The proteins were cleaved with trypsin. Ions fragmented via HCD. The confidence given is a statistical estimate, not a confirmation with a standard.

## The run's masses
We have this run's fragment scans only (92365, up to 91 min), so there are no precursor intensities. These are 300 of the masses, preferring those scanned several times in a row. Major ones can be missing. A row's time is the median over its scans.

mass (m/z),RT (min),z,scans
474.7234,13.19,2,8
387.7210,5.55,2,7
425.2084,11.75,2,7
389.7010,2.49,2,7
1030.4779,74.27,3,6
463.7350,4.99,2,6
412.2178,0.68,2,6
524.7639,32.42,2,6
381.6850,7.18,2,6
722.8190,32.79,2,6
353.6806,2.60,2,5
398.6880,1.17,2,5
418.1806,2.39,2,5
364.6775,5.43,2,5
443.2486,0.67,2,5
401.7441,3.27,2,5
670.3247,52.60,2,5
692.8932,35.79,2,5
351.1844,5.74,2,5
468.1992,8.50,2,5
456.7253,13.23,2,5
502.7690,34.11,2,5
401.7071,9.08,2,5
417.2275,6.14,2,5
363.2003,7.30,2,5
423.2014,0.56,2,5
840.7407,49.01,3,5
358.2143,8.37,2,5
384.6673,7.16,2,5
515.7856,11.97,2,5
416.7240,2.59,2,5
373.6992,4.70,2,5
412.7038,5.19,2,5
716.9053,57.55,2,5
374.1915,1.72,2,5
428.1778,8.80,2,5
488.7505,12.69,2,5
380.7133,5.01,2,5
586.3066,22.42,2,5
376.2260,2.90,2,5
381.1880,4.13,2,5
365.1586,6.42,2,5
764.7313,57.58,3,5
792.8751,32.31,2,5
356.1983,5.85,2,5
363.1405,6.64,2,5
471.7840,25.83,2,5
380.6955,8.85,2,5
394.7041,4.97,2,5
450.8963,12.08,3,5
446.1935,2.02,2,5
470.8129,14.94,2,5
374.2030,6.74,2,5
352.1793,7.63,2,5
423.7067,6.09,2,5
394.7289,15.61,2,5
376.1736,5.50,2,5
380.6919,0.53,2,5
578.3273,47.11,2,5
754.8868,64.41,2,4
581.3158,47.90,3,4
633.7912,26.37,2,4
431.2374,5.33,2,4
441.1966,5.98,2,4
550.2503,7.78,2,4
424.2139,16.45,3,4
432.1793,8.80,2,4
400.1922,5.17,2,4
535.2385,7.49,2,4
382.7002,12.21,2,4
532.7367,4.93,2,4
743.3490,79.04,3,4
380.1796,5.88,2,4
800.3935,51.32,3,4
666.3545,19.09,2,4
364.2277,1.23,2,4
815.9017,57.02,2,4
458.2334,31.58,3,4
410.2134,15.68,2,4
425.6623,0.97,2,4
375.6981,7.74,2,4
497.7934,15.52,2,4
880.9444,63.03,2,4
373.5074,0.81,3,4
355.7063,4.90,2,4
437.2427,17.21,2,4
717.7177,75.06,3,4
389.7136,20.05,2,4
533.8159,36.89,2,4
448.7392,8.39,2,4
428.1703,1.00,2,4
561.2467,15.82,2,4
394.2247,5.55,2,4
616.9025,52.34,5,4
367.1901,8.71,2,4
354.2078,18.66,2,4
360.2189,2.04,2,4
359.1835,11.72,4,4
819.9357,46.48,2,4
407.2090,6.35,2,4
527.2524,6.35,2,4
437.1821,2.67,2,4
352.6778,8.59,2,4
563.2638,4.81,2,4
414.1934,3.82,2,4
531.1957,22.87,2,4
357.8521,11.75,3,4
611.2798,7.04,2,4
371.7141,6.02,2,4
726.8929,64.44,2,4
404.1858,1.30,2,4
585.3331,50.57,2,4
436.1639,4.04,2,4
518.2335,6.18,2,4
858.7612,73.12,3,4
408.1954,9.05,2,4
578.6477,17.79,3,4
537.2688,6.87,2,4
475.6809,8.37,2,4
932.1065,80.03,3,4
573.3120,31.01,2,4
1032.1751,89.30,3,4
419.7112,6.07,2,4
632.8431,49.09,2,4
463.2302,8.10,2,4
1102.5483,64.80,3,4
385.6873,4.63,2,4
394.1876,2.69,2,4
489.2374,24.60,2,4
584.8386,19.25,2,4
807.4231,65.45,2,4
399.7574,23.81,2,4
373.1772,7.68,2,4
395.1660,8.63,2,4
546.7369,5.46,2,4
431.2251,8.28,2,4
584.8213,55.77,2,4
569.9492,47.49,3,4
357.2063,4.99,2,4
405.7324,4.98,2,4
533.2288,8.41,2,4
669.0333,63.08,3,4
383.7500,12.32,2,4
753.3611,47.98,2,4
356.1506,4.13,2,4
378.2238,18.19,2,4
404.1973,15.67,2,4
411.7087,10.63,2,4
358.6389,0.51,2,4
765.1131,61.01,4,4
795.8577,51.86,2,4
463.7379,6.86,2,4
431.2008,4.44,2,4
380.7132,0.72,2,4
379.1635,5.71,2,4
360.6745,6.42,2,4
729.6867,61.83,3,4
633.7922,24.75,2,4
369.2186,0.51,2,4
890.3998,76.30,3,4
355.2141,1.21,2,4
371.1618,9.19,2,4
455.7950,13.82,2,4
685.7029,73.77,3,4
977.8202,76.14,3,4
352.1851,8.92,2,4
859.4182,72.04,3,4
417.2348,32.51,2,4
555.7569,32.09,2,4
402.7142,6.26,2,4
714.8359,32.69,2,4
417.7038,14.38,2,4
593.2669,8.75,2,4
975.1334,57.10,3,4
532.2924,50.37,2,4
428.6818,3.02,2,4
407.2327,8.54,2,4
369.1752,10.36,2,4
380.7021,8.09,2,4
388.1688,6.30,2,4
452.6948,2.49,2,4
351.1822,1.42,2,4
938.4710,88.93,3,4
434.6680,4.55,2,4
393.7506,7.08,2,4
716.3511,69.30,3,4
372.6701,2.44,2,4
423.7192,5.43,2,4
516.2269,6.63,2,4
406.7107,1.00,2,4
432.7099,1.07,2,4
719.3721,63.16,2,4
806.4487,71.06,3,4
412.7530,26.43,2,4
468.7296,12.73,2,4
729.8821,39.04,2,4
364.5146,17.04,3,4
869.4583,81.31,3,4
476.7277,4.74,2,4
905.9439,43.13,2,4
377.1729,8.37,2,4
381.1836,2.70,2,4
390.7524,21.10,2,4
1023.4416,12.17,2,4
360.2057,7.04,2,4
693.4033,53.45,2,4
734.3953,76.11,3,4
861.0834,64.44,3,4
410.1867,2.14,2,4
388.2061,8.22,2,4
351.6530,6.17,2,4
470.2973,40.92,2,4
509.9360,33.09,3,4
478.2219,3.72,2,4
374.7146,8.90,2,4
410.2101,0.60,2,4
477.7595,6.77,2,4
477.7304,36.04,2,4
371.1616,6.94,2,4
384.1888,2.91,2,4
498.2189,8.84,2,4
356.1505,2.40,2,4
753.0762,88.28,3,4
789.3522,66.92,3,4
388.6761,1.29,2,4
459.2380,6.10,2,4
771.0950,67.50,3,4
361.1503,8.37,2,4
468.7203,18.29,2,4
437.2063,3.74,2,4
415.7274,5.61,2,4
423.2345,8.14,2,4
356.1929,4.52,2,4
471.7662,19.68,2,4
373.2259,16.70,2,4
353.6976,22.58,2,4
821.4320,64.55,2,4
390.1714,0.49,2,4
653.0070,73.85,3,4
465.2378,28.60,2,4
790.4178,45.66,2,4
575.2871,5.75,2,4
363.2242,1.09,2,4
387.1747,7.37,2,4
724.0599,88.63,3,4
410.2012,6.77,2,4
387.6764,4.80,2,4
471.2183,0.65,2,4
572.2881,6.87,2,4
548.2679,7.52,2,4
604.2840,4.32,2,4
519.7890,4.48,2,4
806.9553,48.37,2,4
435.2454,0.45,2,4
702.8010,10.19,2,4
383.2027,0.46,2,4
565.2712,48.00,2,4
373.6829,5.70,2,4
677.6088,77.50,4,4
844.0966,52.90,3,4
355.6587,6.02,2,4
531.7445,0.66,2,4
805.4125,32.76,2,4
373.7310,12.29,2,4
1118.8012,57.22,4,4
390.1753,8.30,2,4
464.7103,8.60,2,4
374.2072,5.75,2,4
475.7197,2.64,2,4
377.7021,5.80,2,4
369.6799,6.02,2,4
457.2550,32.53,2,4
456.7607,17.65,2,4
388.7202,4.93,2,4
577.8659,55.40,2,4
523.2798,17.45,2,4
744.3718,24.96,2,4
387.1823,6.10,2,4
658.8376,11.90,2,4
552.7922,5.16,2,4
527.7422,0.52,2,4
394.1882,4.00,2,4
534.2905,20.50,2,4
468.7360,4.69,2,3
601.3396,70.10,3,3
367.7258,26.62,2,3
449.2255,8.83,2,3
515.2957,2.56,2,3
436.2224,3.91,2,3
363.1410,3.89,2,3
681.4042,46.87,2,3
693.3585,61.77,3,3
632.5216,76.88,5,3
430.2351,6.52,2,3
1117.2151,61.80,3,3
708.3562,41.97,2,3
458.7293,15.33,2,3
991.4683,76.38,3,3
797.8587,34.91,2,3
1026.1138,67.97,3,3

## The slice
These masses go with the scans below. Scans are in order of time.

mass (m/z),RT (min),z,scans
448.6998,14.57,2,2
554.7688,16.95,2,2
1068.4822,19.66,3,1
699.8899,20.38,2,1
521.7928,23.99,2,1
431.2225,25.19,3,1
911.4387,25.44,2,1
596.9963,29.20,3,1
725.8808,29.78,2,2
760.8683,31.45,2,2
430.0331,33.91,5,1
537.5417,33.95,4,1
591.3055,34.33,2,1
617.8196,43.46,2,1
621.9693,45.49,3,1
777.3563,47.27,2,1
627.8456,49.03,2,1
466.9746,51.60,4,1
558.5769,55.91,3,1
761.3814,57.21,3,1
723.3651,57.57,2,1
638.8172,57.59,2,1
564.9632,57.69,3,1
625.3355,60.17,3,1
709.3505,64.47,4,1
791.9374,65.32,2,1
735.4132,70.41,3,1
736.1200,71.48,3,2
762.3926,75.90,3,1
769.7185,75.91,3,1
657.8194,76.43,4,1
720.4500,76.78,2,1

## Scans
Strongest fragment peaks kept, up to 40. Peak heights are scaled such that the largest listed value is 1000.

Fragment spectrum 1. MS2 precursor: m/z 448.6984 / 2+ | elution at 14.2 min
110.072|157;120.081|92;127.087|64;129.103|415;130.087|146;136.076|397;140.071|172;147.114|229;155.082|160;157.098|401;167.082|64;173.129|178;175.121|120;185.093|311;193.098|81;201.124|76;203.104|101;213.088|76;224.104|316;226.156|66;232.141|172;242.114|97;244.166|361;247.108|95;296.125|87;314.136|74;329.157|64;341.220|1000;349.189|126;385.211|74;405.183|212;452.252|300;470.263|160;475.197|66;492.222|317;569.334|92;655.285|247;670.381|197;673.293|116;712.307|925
Peak identities:
ion	m/z
y1 +R	175.121
y2 +G	232.141
y3 +D(-18.01)	329.157
y4 +Y	492.222
y5 +Y	655.285
y6 +G	712.307
b2 +SP	185.093
b3 +G	242.114
y4-NH3	475.197
b2-H2O	167.082
b3-H2O	224.104
a2	157.098
internal PG-CO	127.087
internal PG	155.082
Y immonium	136.076
Top candidate: SPGYYD(-18.01)GR 90%

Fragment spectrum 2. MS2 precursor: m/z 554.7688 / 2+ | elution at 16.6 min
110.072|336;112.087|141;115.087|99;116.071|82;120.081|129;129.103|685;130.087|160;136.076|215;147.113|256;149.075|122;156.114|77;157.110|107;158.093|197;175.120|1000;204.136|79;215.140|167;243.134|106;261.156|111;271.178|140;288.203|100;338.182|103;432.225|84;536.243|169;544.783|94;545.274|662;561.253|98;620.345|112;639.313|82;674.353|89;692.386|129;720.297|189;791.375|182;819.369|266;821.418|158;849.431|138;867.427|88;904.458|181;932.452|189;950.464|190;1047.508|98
Peak identities:
ion	m/z
y1 +K	147.113
y2 +N	261.156
y6²⁺	338.182
y8 +SS	849.431
y1-H2O	129.103
y1-NH3	130.087
Top candidate: MQSSLSDVNK 90%

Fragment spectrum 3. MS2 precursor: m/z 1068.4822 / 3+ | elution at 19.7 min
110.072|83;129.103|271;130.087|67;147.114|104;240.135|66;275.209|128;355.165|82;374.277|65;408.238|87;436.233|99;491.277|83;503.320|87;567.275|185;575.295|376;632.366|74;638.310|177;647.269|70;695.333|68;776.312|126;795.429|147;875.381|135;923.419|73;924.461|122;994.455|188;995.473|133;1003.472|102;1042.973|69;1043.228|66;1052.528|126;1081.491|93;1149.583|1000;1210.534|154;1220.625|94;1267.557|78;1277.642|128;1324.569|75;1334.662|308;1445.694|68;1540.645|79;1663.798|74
Peak identities:
ion	m/z
y1 +K	147.114
y2 +K	275.209
y3 +V	374.277
y4 +E	503.320
y5 +E	632.366
y6 +Y	795.429
b4	436.233
b5 +M	567.275
b6 +A	638.310
b7 +G	695.333
y1-H2O	129.103
y1-NH3	130.087
a4	408.238
internal AT(-18.01)EA	355.165
H immonium	110.072
Top candidate: IGQHMAGGAGGASGGGSEGGSQGGAT(-18.01)EAEYEEVKK 10%; else IGQHMAGGAGGAS(-18.01)GGGSEGGSQGGATEAEYEEVKK 5%; else IGQHMAGGAGGASGGGS(-18.01)EGGSQGGATEAEYEEVKK 5%; else IGQHMAGGAGGASGGGSEGGS(-18.01)QGGATEAEYEEVKK 5%
The fragments leave the site open.

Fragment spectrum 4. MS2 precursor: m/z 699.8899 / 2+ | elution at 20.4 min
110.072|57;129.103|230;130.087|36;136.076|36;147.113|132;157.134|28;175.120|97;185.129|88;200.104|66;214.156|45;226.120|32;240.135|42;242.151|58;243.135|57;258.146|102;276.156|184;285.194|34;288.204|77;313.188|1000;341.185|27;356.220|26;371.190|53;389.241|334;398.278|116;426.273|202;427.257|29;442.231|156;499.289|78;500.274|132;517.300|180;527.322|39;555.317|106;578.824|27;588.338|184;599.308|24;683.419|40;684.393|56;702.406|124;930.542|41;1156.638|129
Peak identities:
ion	m/z
y1 +R	175.120
y2 +L	288.204
y9	930.542
y11 +PE	1156.638
y11²⁺	578.824
b2-NH3	226.120
Top candidate: KNPESATNGIVLR 90%

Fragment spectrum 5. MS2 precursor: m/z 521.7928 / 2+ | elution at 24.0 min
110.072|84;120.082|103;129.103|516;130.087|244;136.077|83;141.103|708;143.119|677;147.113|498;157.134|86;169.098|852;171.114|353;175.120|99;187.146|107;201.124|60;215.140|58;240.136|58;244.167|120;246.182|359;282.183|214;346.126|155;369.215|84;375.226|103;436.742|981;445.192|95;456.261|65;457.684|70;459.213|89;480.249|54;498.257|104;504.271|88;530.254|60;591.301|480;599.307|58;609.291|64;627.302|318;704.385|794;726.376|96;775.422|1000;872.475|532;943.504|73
Peak identities:
ion	m/z
y1 +K	147.113
y2 +V	246.182
y3 +E	375.226
y4 +E	504.271
y5 +S	591.301
y6 +L	704.385
y7 +A	775.422
y8 +P	872.475
y8²⁺	436.742
y9 +A	943.504
b2 +VA	171.114
y1-H2O	129.103
y1-NH3	130.087
a2	143.119
internal AP-CO	141.103
internal AP	169.098
internal LS	201.124
internal APA	240.136
internal PAL	282.183
internal SEE	346.126
internal PALS	369.215
internal SEEV	445.192
internal LSEE	459.213
internal PALSE	498.257
internal PALSEE	627.302
Top candidate: VAPALSEEVK 99%

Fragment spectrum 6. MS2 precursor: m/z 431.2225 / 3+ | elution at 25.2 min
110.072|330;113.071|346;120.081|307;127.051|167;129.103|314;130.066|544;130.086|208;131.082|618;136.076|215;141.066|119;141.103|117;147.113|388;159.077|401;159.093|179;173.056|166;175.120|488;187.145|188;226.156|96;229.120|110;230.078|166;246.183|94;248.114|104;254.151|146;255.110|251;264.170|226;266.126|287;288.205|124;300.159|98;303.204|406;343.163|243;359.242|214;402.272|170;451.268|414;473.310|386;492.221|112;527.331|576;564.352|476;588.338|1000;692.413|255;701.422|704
Peak identities:
ion	m/z
y1 +R	175.120
y2 +I	288.205
y3 +A	359.242
y5 +PA	527.331
y5²⁺	264.170
b3 +GAH	266.126
b5 +PE	492.221
b3-H2O	248.114
H immonium	110.072
W immonium	159.093
Top candidate: GAHPEWSPAAIR 99%

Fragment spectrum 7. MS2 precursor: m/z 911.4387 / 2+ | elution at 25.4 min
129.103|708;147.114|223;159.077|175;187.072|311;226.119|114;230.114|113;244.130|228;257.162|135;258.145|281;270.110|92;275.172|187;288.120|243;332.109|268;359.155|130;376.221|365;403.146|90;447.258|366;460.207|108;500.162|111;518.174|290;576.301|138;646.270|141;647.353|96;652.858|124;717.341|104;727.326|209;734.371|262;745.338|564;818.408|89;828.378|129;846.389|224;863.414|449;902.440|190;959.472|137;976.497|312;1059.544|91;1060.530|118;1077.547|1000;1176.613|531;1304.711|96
Peak identities:
ion	m/z
y1 +K	147.114
y2 +Q	275.172
y3 +T	376.221
y4 +A	447.258
y5 +E	576.301
y7 +SA	734.371
y8 +E	863.414
y9 +I	976.497
y10 +T	1077.547
y11 +V	1176.613
y12 +K	1304.711
y12²⁺	652.858
y15²⁺ +TDD	818.408
b2 +DA	187.072
b3 +T	288.120
b4 +D	403.146
b5 +D	518.174
b6 +K	646.270
b7 +V	745.338
b8 +T	846.389
b9 +I	959.472
y1-H2O	129.103
y2-H2O	257.162
y2-NH3	258.145
y7-NH3	717.341
y10-H2O	1059.544
y10-NH3	1060.530
b3-H2O	270.110
b5-H2O	500.162
b7-H2O	727.326
b8-H2O	828.378
a2	159.077
precursor-H2O²⁺	902.440
internal TQ	230.114
internal DK	244.130
internal TDD	332.109
internal DDK	359.155
internal TDDK	460.207
Top candidate: DATDDKVTIESAEATQK 99%

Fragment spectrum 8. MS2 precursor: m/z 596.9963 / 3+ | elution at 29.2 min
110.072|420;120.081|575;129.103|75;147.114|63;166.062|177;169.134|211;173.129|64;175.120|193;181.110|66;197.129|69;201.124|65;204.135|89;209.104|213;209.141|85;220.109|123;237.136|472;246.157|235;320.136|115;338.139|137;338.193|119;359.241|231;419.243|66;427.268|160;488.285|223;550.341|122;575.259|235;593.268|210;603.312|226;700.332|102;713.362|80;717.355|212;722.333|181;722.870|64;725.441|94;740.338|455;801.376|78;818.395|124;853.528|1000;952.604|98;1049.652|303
Peak identities:
ion	m/z
y1 +K	147.114
y2 +G	204.135
y8	853.528
y8²⁺	427.268
y9 +V	952.604
y10 +P	1049.652
b2 +HA	209.104
b6	593.268
b7 +F	740.338
y1-H2O	129.103
b3-H2O	320.136
b6-H2O	575.259
b7-H2O	722.333
a2	181.110
internal PV-CO	169.134
internal PV	197.129
H immonium	110.072
F immonium	120.081
Top candidate: HAEPASFPVPTRPVVGK 99%

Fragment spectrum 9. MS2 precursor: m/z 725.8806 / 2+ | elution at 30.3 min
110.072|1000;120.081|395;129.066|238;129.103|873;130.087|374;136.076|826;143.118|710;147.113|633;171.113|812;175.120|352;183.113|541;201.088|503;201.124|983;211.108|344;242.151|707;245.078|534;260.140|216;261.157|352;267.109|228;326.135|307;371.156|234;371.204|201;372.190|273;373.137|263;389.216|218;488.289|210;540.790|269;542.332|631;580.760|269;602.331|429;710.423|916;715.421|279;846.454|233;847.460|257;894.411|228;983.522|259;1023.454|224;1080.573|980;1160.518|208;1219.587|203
Peak identities:
ion	m/z
y1 +K	147.113
y5	542.332
y7 +PA	710.423
y10 +SGE	983.522
y11 +P	1080.573
y11²⁺	540.790
b2 +GI	171.113
b3 +A	242.151
y1-H2O	129.103
y1-NH3	130.087
a2	143.118
internal EPSG	371.156
Top candidate: GIAEPSGEPAPLGQK 99%

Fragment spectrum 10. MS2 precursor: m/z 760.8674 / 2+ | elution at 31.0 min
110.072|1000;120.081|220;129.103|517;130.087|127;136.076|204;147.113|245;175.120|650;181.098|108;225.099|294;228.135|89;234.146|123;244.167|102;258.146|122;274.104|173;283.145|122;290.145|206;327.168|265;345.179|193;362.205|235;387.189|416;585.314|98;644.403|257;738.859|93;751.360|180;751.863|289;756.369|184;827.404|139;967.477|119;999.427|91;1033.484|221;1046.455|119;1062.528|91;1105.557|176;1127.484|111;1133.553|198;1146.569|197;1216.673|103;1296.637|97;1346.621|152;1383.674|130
Peak identities:
ion	m/z
y1 +K	147.113
y3 +SQ	362.205
y8	967.477
y11 +ESL	1296.637
y12 +S	1383.674
b2 +HS	225.099
b9	1046.455
y1-H2O	129.103
y1-NH3	130.087
y2-NH3	258.146
y3-NH3	345.179
precursor-H2O²⁺	751.863
H immonium	110.072
F immonium	120.081
Top candidate: HSESLFEDTISQK 99%

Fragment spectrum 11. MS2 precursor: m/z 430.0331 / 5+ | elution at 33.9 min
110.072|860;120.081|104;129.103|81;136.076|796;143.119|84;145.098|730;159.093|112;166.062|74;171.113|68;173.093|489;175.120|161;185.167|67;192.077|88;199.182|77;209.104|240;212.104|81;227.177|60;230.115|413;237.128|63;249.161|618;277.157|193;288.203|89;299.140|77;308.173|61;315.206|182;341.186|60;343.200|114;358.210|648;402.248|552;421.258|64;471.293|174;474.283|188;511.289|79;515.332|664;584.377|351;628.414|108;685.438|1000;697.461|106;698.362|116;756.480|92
Peak identities:
ion	m/z
y1 +R	175.120
y2 +L	288.203
y3 +W	474.283
b2 +AH	209.104
b3 +V	308.173
b4 +L	421.258
y8-NH3²⁺	511.289
H immonium	110.072
W immonium	159.093
Top candidate: AHVLAHDAGVHQLVSHWLR 90%
Likely also present: TAGLIGLGR, 2+, precursor 429.26. Ions: b2 173.093, b3 230.115, b4 343.200, y4 402.248, y5 515.332, y6 628.414, y7 685.438, y8 756.480

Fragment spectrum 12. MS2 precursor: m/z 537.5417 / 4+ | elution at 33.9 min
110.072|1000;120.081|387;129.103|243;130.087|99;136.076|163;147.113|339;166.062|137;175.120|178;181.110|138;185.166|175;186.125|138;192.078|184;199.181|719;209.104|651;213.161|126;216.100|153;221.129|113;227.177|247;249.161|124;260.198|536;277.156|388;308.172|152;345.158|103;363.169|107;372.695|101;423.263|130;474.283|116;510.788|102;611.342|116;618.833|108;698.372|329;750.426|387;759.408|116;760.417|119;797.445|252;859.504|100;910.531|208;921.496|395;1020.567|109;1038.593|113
Peak identities:
ion	m/z
y1 +R	175.120
y3 +WL	474.283
y4 +H	611.342
y5 +S	698.372
y6 +V	797.445
y7 +L	910.531
y8 +Q	1038.593
y13²⁺	759.408
b2 +AH	209.104
b3 +V	308.172
b7²⁺	372.695
y8-H2O	1020.567
y8-H2O²⁺	510.788
a2	181.110
H immonium	110.072
Top candidate: AHVLAHDAGVHQLVSHWLR with an M+1 precursor 99%

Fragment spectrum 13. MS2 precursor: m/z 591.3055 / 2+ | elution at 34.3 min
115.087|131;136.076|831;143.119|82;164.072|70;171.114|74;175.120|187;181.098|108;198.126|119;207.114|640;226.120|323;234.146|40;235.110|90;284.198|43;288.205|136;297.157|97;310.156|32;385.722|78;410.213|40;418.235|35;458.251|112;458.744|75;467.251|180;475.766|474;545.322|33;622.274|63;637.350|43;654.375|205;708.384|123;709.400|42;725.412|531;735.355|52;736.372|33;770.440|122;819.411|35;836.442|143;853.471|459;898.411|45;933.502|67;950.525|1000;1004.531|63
Peak identities:
ion	m/z
y2 +SK	234.146
y6	622.274
y7 +L	735.355
y8 +Y	898.411
b2 +AV	171.114
b3 +L	284.198
a2	143.119
Y immonium	136.076
Top candidate: AVLYLASDDSK 98%

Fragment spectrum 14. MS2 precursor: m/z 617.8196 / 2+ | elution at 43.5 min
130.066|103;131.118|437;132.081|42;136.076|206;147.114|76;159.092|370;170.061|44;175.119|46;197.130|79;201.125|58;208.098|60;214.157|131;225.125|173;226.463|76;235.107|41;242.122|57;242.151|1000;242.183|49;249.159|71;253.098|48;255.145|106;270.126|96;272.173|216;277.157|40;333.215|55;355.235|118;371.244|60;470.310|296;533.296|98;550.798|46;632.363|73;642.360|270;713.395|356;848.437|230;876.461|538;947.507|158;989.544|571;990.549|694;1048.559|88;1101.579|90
Peak identities:
ion	m/z
y1 +K	147.114
y3 +SV	333.215
y5 +AE	533.296
y6 +V	632.363
y8 +SE	848.437
y9 +V	947.507
y10 +T	1048.559
b2-H2O	270.126
W immonium	159.092
Top candidate: WTVSEVAESVK 99%

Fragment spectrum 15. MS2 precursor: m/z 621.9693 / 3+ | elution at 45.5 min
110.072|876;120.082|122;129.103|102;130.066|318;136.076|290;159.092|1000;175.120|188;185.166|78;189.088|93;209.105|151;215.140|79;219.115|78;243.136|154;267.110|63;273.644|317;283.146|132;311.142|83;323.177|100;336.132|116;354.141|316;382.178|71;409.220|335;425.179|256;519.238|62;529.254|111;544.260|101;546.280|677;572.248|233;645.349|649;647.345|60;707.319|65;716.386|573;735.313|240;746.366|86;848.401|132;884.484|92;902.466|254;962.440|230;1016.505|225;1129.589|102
Peak identities:
ion	m/z
y1 +R	175.120
y3 +SF	409.220
y4 +H	546.280
y4²⁺	273.644
y5 +V	645.349
y5²⁺	323.177
y6 +A	716.386
y7 +W	902.466
y8 +N	1016.505
y9 +L	1129.589
b3 +SEH	354.141
b4 +A	425.179
b5 +F	572.248
b6 +Y	735.313
b7 +L	848.401
b8 +N	962.440
y4-NH3	529.254
b3-H2O	336.132
a2	189.088
a6	707.319
internal HA	209.105
internal AF	219.115
internal EH	267.110
internal FY-CO	283.146
internal FY	311.142
internal AFY	382.178
internal HAFY	519.238
H immonium	110.072
F immonium	120.082
Y immonium	136.076
W immonium	159.092
Top candidate: SEHAFYLNWAVHSFR 99%

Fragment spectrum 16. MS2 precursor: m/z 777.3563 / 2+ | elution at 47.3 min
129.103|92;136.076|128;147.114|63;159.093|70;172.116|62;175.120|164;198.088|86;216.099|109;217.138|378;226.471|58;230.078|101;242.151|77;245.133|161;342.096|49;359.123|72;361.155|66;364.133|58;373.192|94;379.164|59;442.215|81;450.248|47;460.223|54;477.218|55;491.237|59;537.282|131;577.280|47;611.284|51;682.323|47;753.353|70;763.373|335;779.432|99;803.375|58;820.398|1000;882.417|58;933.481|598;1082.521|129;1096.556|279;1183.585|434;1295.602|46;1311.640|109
Peak identities:
ion	m/z
y1 +R	175.120
y5	611.284
y6 +A	682.323
y7 +A	753.353
y10 +SLE	1082.521
b2 +DN	230.078
b3 +E	359.123
b3-NH3	342.096
Y immonium	136.076
Top candidate: DNELSLEAAGDYTR 90%

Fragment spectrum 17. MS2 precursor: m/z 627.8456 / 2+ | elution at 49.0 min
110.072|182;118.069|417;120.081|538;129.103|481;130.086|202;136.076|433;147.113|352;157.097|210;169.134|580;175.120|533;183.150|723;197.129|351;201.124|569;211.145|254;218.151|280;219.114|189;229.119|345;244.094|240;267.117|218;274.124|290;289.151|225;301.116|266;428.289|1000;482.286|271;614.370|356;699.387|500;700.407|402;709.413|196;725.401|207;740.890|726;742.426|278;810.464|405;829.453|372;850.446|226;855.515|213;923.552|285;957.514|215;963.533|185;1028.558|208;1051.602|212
Peak identities:
ion	m/z
y1 +K	147.113
y2 +A	218.151
y4 +PL	428.289
y5 +W	614.370
y6 +Q	742.426
y7 +I	855.515
b2 +VG	157.097
y1-NH3	130.086
y2-NH3	201.124
y6-NH3	725.401
a2	129.103
internal GDQ	301.116
Top candidate: VGDQIQWPLAK 99%

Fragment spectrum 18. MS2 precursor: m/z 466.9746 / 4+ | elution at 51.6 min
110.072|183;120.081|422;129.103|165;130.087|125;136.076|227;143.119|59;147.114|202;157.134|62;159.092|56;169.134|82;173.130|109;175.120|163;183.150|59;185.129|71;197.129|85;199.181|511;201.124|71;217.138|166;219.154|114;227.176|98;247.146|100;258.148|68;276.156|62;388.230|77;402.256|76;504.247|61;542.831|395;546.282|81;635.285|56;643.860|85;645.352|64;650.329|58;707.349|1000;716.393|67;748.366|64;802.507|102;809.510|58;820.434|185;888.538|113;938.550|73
Peak identities:
ion	m/z
y1 +R	175.120
y4 +HSF	546.282
y5 +V	645.352
y6 +A	716.393
H immonium	110.072
F immonium	120.081
Y immonium	136.076
W immonium	159.092
Top candidate: SEHAFYLDWAVHSFR 60%

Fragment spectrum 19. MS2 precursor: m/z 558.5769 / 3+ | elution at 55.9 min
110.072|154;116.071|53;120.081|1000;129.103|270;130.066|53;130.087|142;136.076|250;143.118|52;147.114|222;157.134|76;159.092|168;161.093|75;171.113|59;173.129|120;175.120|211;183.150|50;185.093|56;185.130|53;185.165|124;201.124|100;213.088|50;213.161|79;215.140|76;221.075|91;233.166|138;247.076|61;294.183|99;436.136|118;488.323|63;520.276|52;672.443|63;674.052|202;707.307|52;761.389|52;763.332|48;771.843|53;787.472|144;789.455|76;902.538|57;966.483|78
Peak identities:
ion	m/z
y1 +K	147.114
y5	520.276
y14²⁺	771.843
b2 +MD	247.076
y1-H2O	129.103
y1-NH3	130.087
y14-NH3²⁺	763.332
W immonium	159.092
Top candidate: MDEWGVDVALTGSQK plus a calcium ion in place of two protons (+37.947 Da), site not determined 40%

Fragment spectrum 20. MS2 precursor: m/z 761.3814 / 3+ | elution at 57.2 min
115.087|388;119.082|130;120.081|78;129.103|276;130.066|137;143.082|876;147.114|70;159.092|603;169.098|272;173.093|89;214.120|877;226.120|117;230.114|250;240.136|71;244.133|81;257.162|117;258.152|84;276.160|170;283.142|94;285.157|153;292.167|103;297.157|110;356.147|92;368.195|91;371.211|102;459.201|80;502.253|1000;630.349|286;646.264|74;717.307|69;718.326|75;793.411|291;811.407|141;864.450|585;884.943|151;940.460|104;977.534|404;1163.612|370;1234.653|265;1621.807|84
Peak identities:
ion	m/z
y1 +K	147.114
y2 +E	276.160
y4 +PE	502.253
y5 +K	630.349
y6 +Y	793.411
y7 +A	864.450
y8 +L	977.534
y9 +W	1163.612
y10 +A	1234.653
y14	1621.807
y14²⁺	811.407
y15²⁺ +F	884.943
b2 +AA	143.082
b3 +A	214.120
b4 +A	285.157
y1-H2O	129.103
y16-NH3²⁺	940.460
b5-H2O	368.195
a2	115.087
a4	257.162
internal AT	173.093
internal AAT-H2O	226.120
internal TQ	230.114
internal AAT	244.133
internal YK	292.167
internal PEE	356.147
internal AWL	371.211
F immonium	120.081
W immonium	159.092
Top candidate: AAAATQFGSGWAWLAYKPEEK 99%

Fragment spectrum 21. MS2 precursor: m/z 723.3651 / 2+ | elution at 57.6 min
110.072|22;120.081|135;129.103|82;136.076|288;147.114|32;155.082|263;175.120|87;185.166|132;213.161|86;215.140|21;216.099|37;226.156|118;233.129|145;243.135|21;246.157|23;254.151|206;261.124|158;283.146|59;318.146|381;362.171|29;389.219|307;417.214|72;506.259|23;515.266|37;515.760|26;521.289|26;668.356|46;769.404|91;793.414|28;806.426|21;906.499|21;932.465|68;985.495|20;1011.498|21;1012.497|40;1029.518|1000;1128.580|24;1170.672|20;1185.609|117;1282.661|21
Peak identities:
ion	m/z
y1 +R	175.120
y4 +FAQ	521.289
y5 +F	668.356
y6 +T	769.404
y7 +Y	932.465
y8 +P	1029.518
y8²⁺	515.266
y9 +V	1128.580
y10 +G	1185.609
y11 +P	1282.661
b2 +YP	261.124
b3 +G	318.146
b4 +V	417.214
y8-H2O	1011.498
y8-NH3	1012.497
y8-H2O²⁺	506.259
a2	233.129
a4	389.219
internal PG	155.082
internal PGV	254.151
internal PYT	362.171
F immonium	120.081
Y immonium	136.076
Top candidate: YPGVPYTFFAQR 99%

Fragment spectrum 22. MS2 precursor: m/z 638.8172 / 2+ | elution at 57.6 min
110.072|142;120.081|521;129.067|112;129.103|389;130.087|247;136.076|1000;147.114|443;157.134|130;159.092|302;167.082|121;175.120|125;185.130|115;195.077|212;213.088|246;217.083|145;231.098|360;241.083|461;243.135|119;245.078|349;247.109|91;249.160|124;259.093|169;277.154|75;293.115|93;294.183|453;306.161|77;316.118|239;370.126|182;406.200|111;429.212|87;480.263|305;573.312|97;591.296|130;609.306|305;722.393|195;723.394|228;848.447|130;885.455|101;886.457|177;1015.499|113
Peak identities:
ion	m/z
y1 +K	147.114
y5	573.312
y7 +FQ	848.447
b2 +DE	245.078
b3 +A	316.118
y1-H2O	129.103
y1-NH3	130.087
a2	217.083
H immonium	110.072
F immonium	120.081
Top candidate: DEALFQHFAAK 60%; else DEAIFQHFAAK 35%
These differ only by I and L, which have the same mass.

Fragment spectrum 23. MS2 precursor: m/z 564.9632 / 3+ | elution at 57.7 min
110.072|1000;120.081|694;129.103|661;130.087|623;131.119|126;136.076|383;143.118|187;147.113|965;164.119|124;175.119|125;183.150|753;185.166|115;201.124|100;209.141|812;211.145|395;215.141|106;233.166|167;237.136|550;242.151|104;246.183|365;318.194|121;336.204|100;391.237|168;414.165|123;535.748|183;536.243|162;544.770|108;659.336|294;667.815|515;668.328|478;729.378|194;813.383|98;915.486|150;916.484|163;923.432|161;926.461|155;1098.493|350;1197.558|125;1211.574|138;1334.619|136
Peak identities:
ion	m/z
y1 +K	147.113
y2 +V	246.183
y7	813.383
y8 +L	926.461
b2 +HV	237.136
b3 +V	336.204
b12	1334.619
b12²⁺	667.815
y1-H2O	129.103
y1-NH3	130.087
b3-H2O	318.194
a2	209.141
H immonium	110.072
F immonium	120.081
Top candidate: HVVFGQVLEGMDIVK with a sodium ion in place of a proton (+21.982 Da); the site is not settled 90%

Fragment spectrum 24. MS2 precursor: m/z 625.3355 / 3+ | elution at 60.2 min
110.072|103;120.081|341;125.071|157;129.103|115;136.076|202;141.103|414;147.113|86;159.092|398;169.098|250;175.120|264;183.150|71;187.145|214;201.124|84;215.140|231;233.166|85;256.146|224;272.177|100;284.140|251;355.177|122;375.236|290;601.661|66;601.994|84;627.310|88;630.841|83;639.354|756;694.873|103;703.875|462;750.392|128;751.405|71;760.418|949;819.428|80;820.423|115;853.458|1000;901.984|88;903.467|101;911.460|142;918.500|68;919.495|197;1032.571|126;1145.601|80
Peak identities:
ion	m/z
y1 +R	175.120
y3 +LS	375.236
y9	911.460
y12²⁺ +PLR	639.354
y13²⁺ +E	703.875
y14²⁺ +L	760.418
y15²⁺ +W	853.458
y16²⁺ +P	901.984
y16³⁺	601.661
b2 +AP	169.098
b3 +W	355.177
b14²⁺	750.392
y12-NH3²⁺	630.841
y13-H2O²⁺	694.873
y14-H2O²⁺	751.405
a2	141.103
internal LS	201.124
internal PW-CO	256.146
internal PW	284.140
W immonium	159.092
y16³⁺+i	601.994
Top candidate: APWLEPLRGPN(-17.03)GLDLSR 65%

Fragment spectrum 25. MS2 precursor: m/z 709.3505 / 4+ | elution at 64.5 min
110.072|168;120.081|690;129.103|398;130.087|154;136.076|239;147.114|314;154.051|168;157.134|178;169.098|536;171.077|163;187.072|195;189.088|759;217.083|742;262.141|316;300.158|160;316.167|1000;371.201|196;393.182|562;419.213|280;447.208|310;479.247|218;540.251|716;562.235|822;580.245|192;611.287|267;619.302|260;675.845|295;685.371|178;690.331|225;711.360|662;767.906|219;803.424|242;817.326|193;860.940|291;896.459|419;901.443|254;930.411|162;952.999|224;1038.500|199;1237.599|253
Peak identities:
ion	m/z
y1 +K	147.114
y5	479.247
y9	901.443
y10 +H	1038.500
y12 +AQ	1237.599
y12²⁺	619.302
y13²⁺ +I	675.845
y14²⁺ +A	711.360
y15²⁺ +L	767.906
y16²⁺ +A	803.424
y17²⁺ +D	860.940
y18²⁺ +A	896.459
y19²⁺ +L	952.999
b2 +SE	217.083
b8	817.326
b9 +L	930.411
y1-H2O	129.103
y1-NH3	130.087
a2	189.088
internal T(+27.99)G	187.072
internal PTT	300.158
H immonium	110.072
Top candidate: SET(+27.99)GPTTDLLADALAIAQHHDAVSGTSK 30%; else SETGPT(+27.99)TDLLADALAIAQHHDAVSGTSK 30%; else SETGPTT(+27.99)DLLADALAIAQHHDAVSGTSK 30%
The fragments leave the site open.

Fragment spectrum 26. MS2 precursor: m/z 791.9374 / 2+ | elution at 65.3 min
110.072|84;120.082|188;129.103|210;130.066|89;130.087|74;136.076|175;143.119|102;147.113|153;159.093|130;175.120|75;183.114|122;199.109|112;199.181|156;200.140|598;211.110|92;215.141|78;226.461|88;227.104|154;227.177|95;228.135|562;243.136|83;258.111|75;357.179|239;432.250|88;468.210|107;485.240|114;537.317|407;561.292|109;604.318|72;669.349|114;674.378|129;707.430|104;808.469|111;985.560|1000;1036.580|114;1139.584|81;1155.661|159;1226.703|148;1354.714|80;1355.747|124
Peak identities:
ion	m/z
y1 +K	147.113
y4 +DGI	432.250
y5 +E	561.292
y6 +L	674.378
y9 +PTL	985.560
y11 +GI	1155.661
y12 +A	1226.703
y13 +E	1355.747
b2 +NL	228.135
b3 +E	357.179
b5 +AG	485.240
y1-H2O	129.103
y1-NH3	130.087
b2-NH3	211.110
b5-NH3	468.210
a2	200.140
internal PT	199.109
internal TL	215.141
internal LE	243.136
internal EAG	258.111
internal PTLLED	669.349
Top candidate: NLEAGIPTLLEDGIK 99%
Likely also present: LLGNFDLTGIPPAPR, 2+, precursor 790.94. Ions: y1 175.120, b2 227.177, y5 537.317, y8 808.469, y10 1036.580, y13 1354.714

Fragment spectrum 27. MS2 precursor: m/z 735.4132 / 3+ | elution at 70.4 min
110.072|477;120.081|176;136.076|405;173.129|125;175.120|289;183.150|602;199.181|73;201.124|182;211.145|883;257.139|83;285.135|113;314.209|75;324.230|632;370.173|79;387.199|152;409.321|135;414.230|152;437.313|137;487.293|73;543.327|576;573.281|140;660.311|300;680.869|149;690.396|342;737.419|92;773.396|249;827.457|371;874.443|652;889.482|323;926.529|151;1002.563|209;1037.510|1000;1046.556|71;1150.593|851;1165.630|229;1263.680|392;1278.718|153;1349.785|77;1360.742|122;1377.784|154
Peak identities:
ion	m/z
y1 +R	175.120
y5	543.327
y6 +F	690.396
y7 +H	827.457
y7²⁺	414.230
y8 +V	926.529
b7	889.482
b8 +L	1002.563
b9 +Y	1165.630
b10 +L	1278.718
b11 +V	1377.784
a11	1349.785
H immonium	110.072
F immonium	120.081
Y immonium	136.076
Top candidate: LRLDYLDLYLVHFPVATR 90%

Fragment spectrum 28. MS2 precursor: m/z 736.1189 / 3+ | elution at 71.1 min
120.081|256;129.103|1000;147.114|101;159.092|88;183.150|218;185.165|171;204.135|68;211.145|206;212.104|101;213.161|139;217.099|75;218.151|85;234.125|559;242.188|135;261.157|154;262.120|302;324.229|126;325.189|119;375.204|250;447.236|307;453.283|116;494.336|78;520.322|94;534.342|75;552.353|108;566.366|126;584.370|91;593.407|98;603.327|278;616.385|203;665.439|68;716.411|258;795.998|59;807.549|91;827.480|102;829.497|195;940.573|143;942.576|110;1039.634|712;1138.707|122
Peak identities:
ion	m/z
y1 +K	147.114
y2 +G	204.135
y3 +G	261.157
y4 +W	447.236
y6 +GV	603.327
y7 +L	716.411
y8 +I	829.497
y9 +L	942.576
y10 +P	1039.634
y10²⁺	520.322
y11 +V	1138.707
y15²⁺	795.998
b2 +NF	262.120
b3 +L	375.204
b5 +KL	616.385
b7 +PN	827.480
b8 +I	940.573
b10²⁺ +KV	584.370
y1-H2O	129.103
a2	234.125
internal LP-CO	183.150
internal LP	211.145
internal PN	212.104
internal LK	242.188
internal PLI	324.229
internal LPN	325.189
internal KLPN	453.283
internal PLILG	494.336
internal PNIKV	552.353
internal PLILGV	593.407
F immonium	120.081
W immonium	159.092
Top candidate: NFLKLPNIKVPLILGVWGGK 99%

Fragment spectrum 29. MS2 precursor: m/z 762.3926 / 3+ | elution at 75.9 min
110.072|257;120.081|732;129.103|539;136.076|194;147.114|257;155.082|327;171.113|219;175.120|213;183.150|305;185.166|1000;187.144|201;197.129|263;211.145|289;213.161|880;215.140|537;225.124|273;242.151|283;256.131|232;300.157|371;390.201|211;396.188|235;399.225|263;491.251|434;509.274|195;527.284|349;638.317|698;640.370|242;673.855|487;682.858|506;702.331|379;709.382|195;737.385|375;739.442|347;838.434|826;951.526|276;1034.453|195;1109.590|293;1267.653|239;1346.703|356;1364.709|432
Peak identities:
ion	m/z
y1 +K	147.114
y6	702.331
y9 +SNM	1034.453
b2 +IT	215.140
y1-H2O	129.103
b2-H2O	197.129
a2	187.144
Top candidate: ITLDVPSELVALSNMPAEEEK 60%
Likely also present: LVIADVAGLAPGTGTLTVFTNEK, 3+, precursor 763.09. Ions: b2 213.161, y3 390.201, y5 638.317, y6 737.385, y7 838.434, y10 1109.590, y12 1267.653, y13 1364.709

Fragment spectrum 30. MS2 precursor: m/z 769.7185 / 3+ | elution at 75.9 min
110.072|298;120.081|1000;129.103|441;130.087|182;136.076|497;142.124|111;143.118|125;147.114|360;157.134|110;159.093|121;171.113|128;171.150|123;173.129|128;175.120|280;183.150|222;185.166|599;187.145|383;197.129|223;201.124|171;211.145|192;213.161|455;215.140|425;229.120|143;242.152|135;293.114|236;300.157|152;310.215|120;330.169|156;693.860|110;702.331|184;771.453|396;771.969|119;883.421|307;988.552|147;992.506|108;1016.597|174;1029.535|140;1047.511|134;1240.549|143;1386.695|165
Peak identities:
ion	m/z
y1 +K	147.114
y11	1240.549
y16²⁺	883.421
b2 +IT	215.140
y1-H2O	129.103
y1-NH3	130.087
b2-H2O	197.129
b3-H2O	310.215
a2	187.145
internal TLD	330.169
Top candidate: ITLDVPSELVALSNMPAEEEK with a sodium ion in place of a proton (+21.982 Da); the site is not settled 40%

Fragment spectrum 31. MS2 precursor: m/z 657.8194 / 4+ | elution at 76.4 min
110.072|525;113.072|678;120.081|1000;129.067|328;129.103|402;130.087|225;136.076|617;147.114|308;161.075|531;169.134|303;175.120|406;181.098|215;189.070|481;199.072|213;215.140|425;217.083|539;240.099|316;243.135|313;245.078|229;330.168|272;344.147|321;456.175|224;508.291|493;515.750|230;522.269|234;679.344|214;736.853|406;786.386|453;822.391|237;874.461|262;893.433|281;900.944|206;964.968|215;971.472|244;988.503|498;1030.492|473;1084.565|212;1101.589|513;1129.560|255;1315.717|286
Peak identities:
ion	m/z
y1 +K	147.114
y5	522.269
y6²⁺ +H	330.168
y7 +Y	822.391
y8 +A	893.433
y9 +H	1030.492
y9²⁺	515.750
y10 +V	1129.560
y12²⁺ +EV	679.344
y13²⁺ +D	736.853
y14²⁺ +V	786.386
y17²⁺ +EEV	964.968
y1-H2O	129.103
y1-NH3	130.087
b2-H2O	240.099
b4-H2O	456.175
internal SE-H2O	199.072
internal EI-CO	215.140
internal SE	217.083
internal EI	243.135
internal DE	245.078
internal VDE	344.147
H immonium	110.072
F immonium	120.081
Y immonium	136.076
Top candidate: EQSEIIEEVVDEVVHAYHGGFNK 99%

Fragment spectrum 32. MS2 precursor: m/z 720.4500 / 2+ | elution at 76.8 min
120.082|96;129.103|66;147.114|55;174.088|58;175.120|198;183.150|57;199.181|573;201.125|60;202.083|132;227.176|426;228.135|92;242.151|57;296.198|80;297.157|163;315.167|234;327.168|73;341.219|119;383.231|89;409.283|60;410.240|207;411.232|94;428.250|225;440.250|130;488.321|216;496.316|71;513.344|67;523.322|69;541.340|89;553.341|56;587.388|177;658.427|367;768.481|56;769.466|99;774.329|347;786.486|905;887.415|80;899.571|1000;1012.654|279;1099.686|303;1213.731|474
Peak identities:
ion	m/z
y1 +R	175.120
y4 +SLL	488.321
y5 +V	587.388
y6 +A	658.427
y7 +Q	786.486
y8 +I	899.571
y9 +L	1012.654
y10 +S	1099.686
y11 +N	1213.731
b2 +LL	227.176
b3 +N	341.219
b4 +S	428.250
b5 +L	541.340
y7-H2O	768.481
y7-NH3	769.466
b4-H2O	410.240
b5-H2O	523.322
a2	199.181
a5	513.344
internal NS-CO	174.088
internal SL	201.125
internal NS	202.083
internal LN	228.135
internal IQ	242.151
internal LNS-H2O	297.157
internal LNS	315.167
Top candidate: LLNSLIQAVSLLR 99%

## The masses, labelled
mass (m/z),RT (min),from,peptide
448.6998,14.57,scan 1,SPGYYD(-18.01)GR
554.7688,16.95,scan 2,MQSSLSDVNK
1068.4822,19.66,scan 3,IGQHMAGGAGGASGGGSEGGSQGGAT(-18.01)EAEYEEVKK (only a guess)
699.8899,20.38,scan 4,KNPESATNGIVLR
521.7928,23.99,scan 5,VAPALSEEVK
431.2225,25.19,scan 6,GAHPEWSPAAIR
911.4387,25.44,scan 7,DATDDKVTIESAEATQK
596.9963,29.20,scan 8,HAEPASFPVPTRPVVGK
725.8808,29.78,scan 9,GIAEPSGEPAPLGQK
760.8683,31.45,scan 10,HSESLFEDTISQK
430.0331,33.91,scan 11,AHVLAHDAGVHQLVSHWLR
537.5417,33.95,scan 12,AHVLAHDAGVHQLVSHWLR with an M+1 precursor
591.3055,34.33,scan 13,AVLYLASDDSK
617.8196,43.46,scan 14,WTVSEVAESVK
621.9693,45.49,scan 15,SEHAFYLNWAVHSFR
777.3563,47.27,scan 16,DNELSLEAAGDYTR
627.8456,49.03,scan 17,VGDQIQWPLAK
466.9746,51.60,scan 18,SEHAFYLDWAVHSFR (uncertain)
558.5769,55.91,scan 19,"MDEWGVDVALTGSQK plus a calcium ion in place of two protons (+37.947 Da), site not determined (only a guess)"
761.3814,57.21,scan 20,AAAATQFGSGWAWLAYKPEEK
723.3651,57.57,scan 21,YPGVPYTFFAQR
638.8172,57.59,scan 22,DEALFQHFAAK (I or L uncertain)
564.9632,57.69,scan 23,"HVVFGQVLEGMDIVK plus a sodium ion in place of a proton (+21.982 Da), site not determined"
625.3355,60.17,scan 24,APWLEPLRGPN(-17.03)GLDLSR (uncertain)
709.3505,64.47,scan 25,SET(+27.99)GPTTDLLADALAIAQHHDAVSGTSK (site uncertain)
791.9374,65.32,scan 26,NLEAGIPTLLEDGIK
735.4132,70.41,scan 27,LRLDYLDLYLVHFPVATR
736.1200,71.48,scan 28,NFLKLPNIKVPLILGVWGGK
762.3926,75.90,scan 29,ITLDVPSELVALSNMPAEEEK (uncertain)
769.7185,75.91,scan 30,"ITLDVPSELVALSNMPAEEEK, carrying a sodium ion in place of a proton (+21.982 Da) at an undetermined site (only a guess)"
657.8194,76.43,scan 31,EQSEIIEEVVDEVVHAYHGGFNK
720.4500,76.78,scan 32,LLNSLIQAVSLLR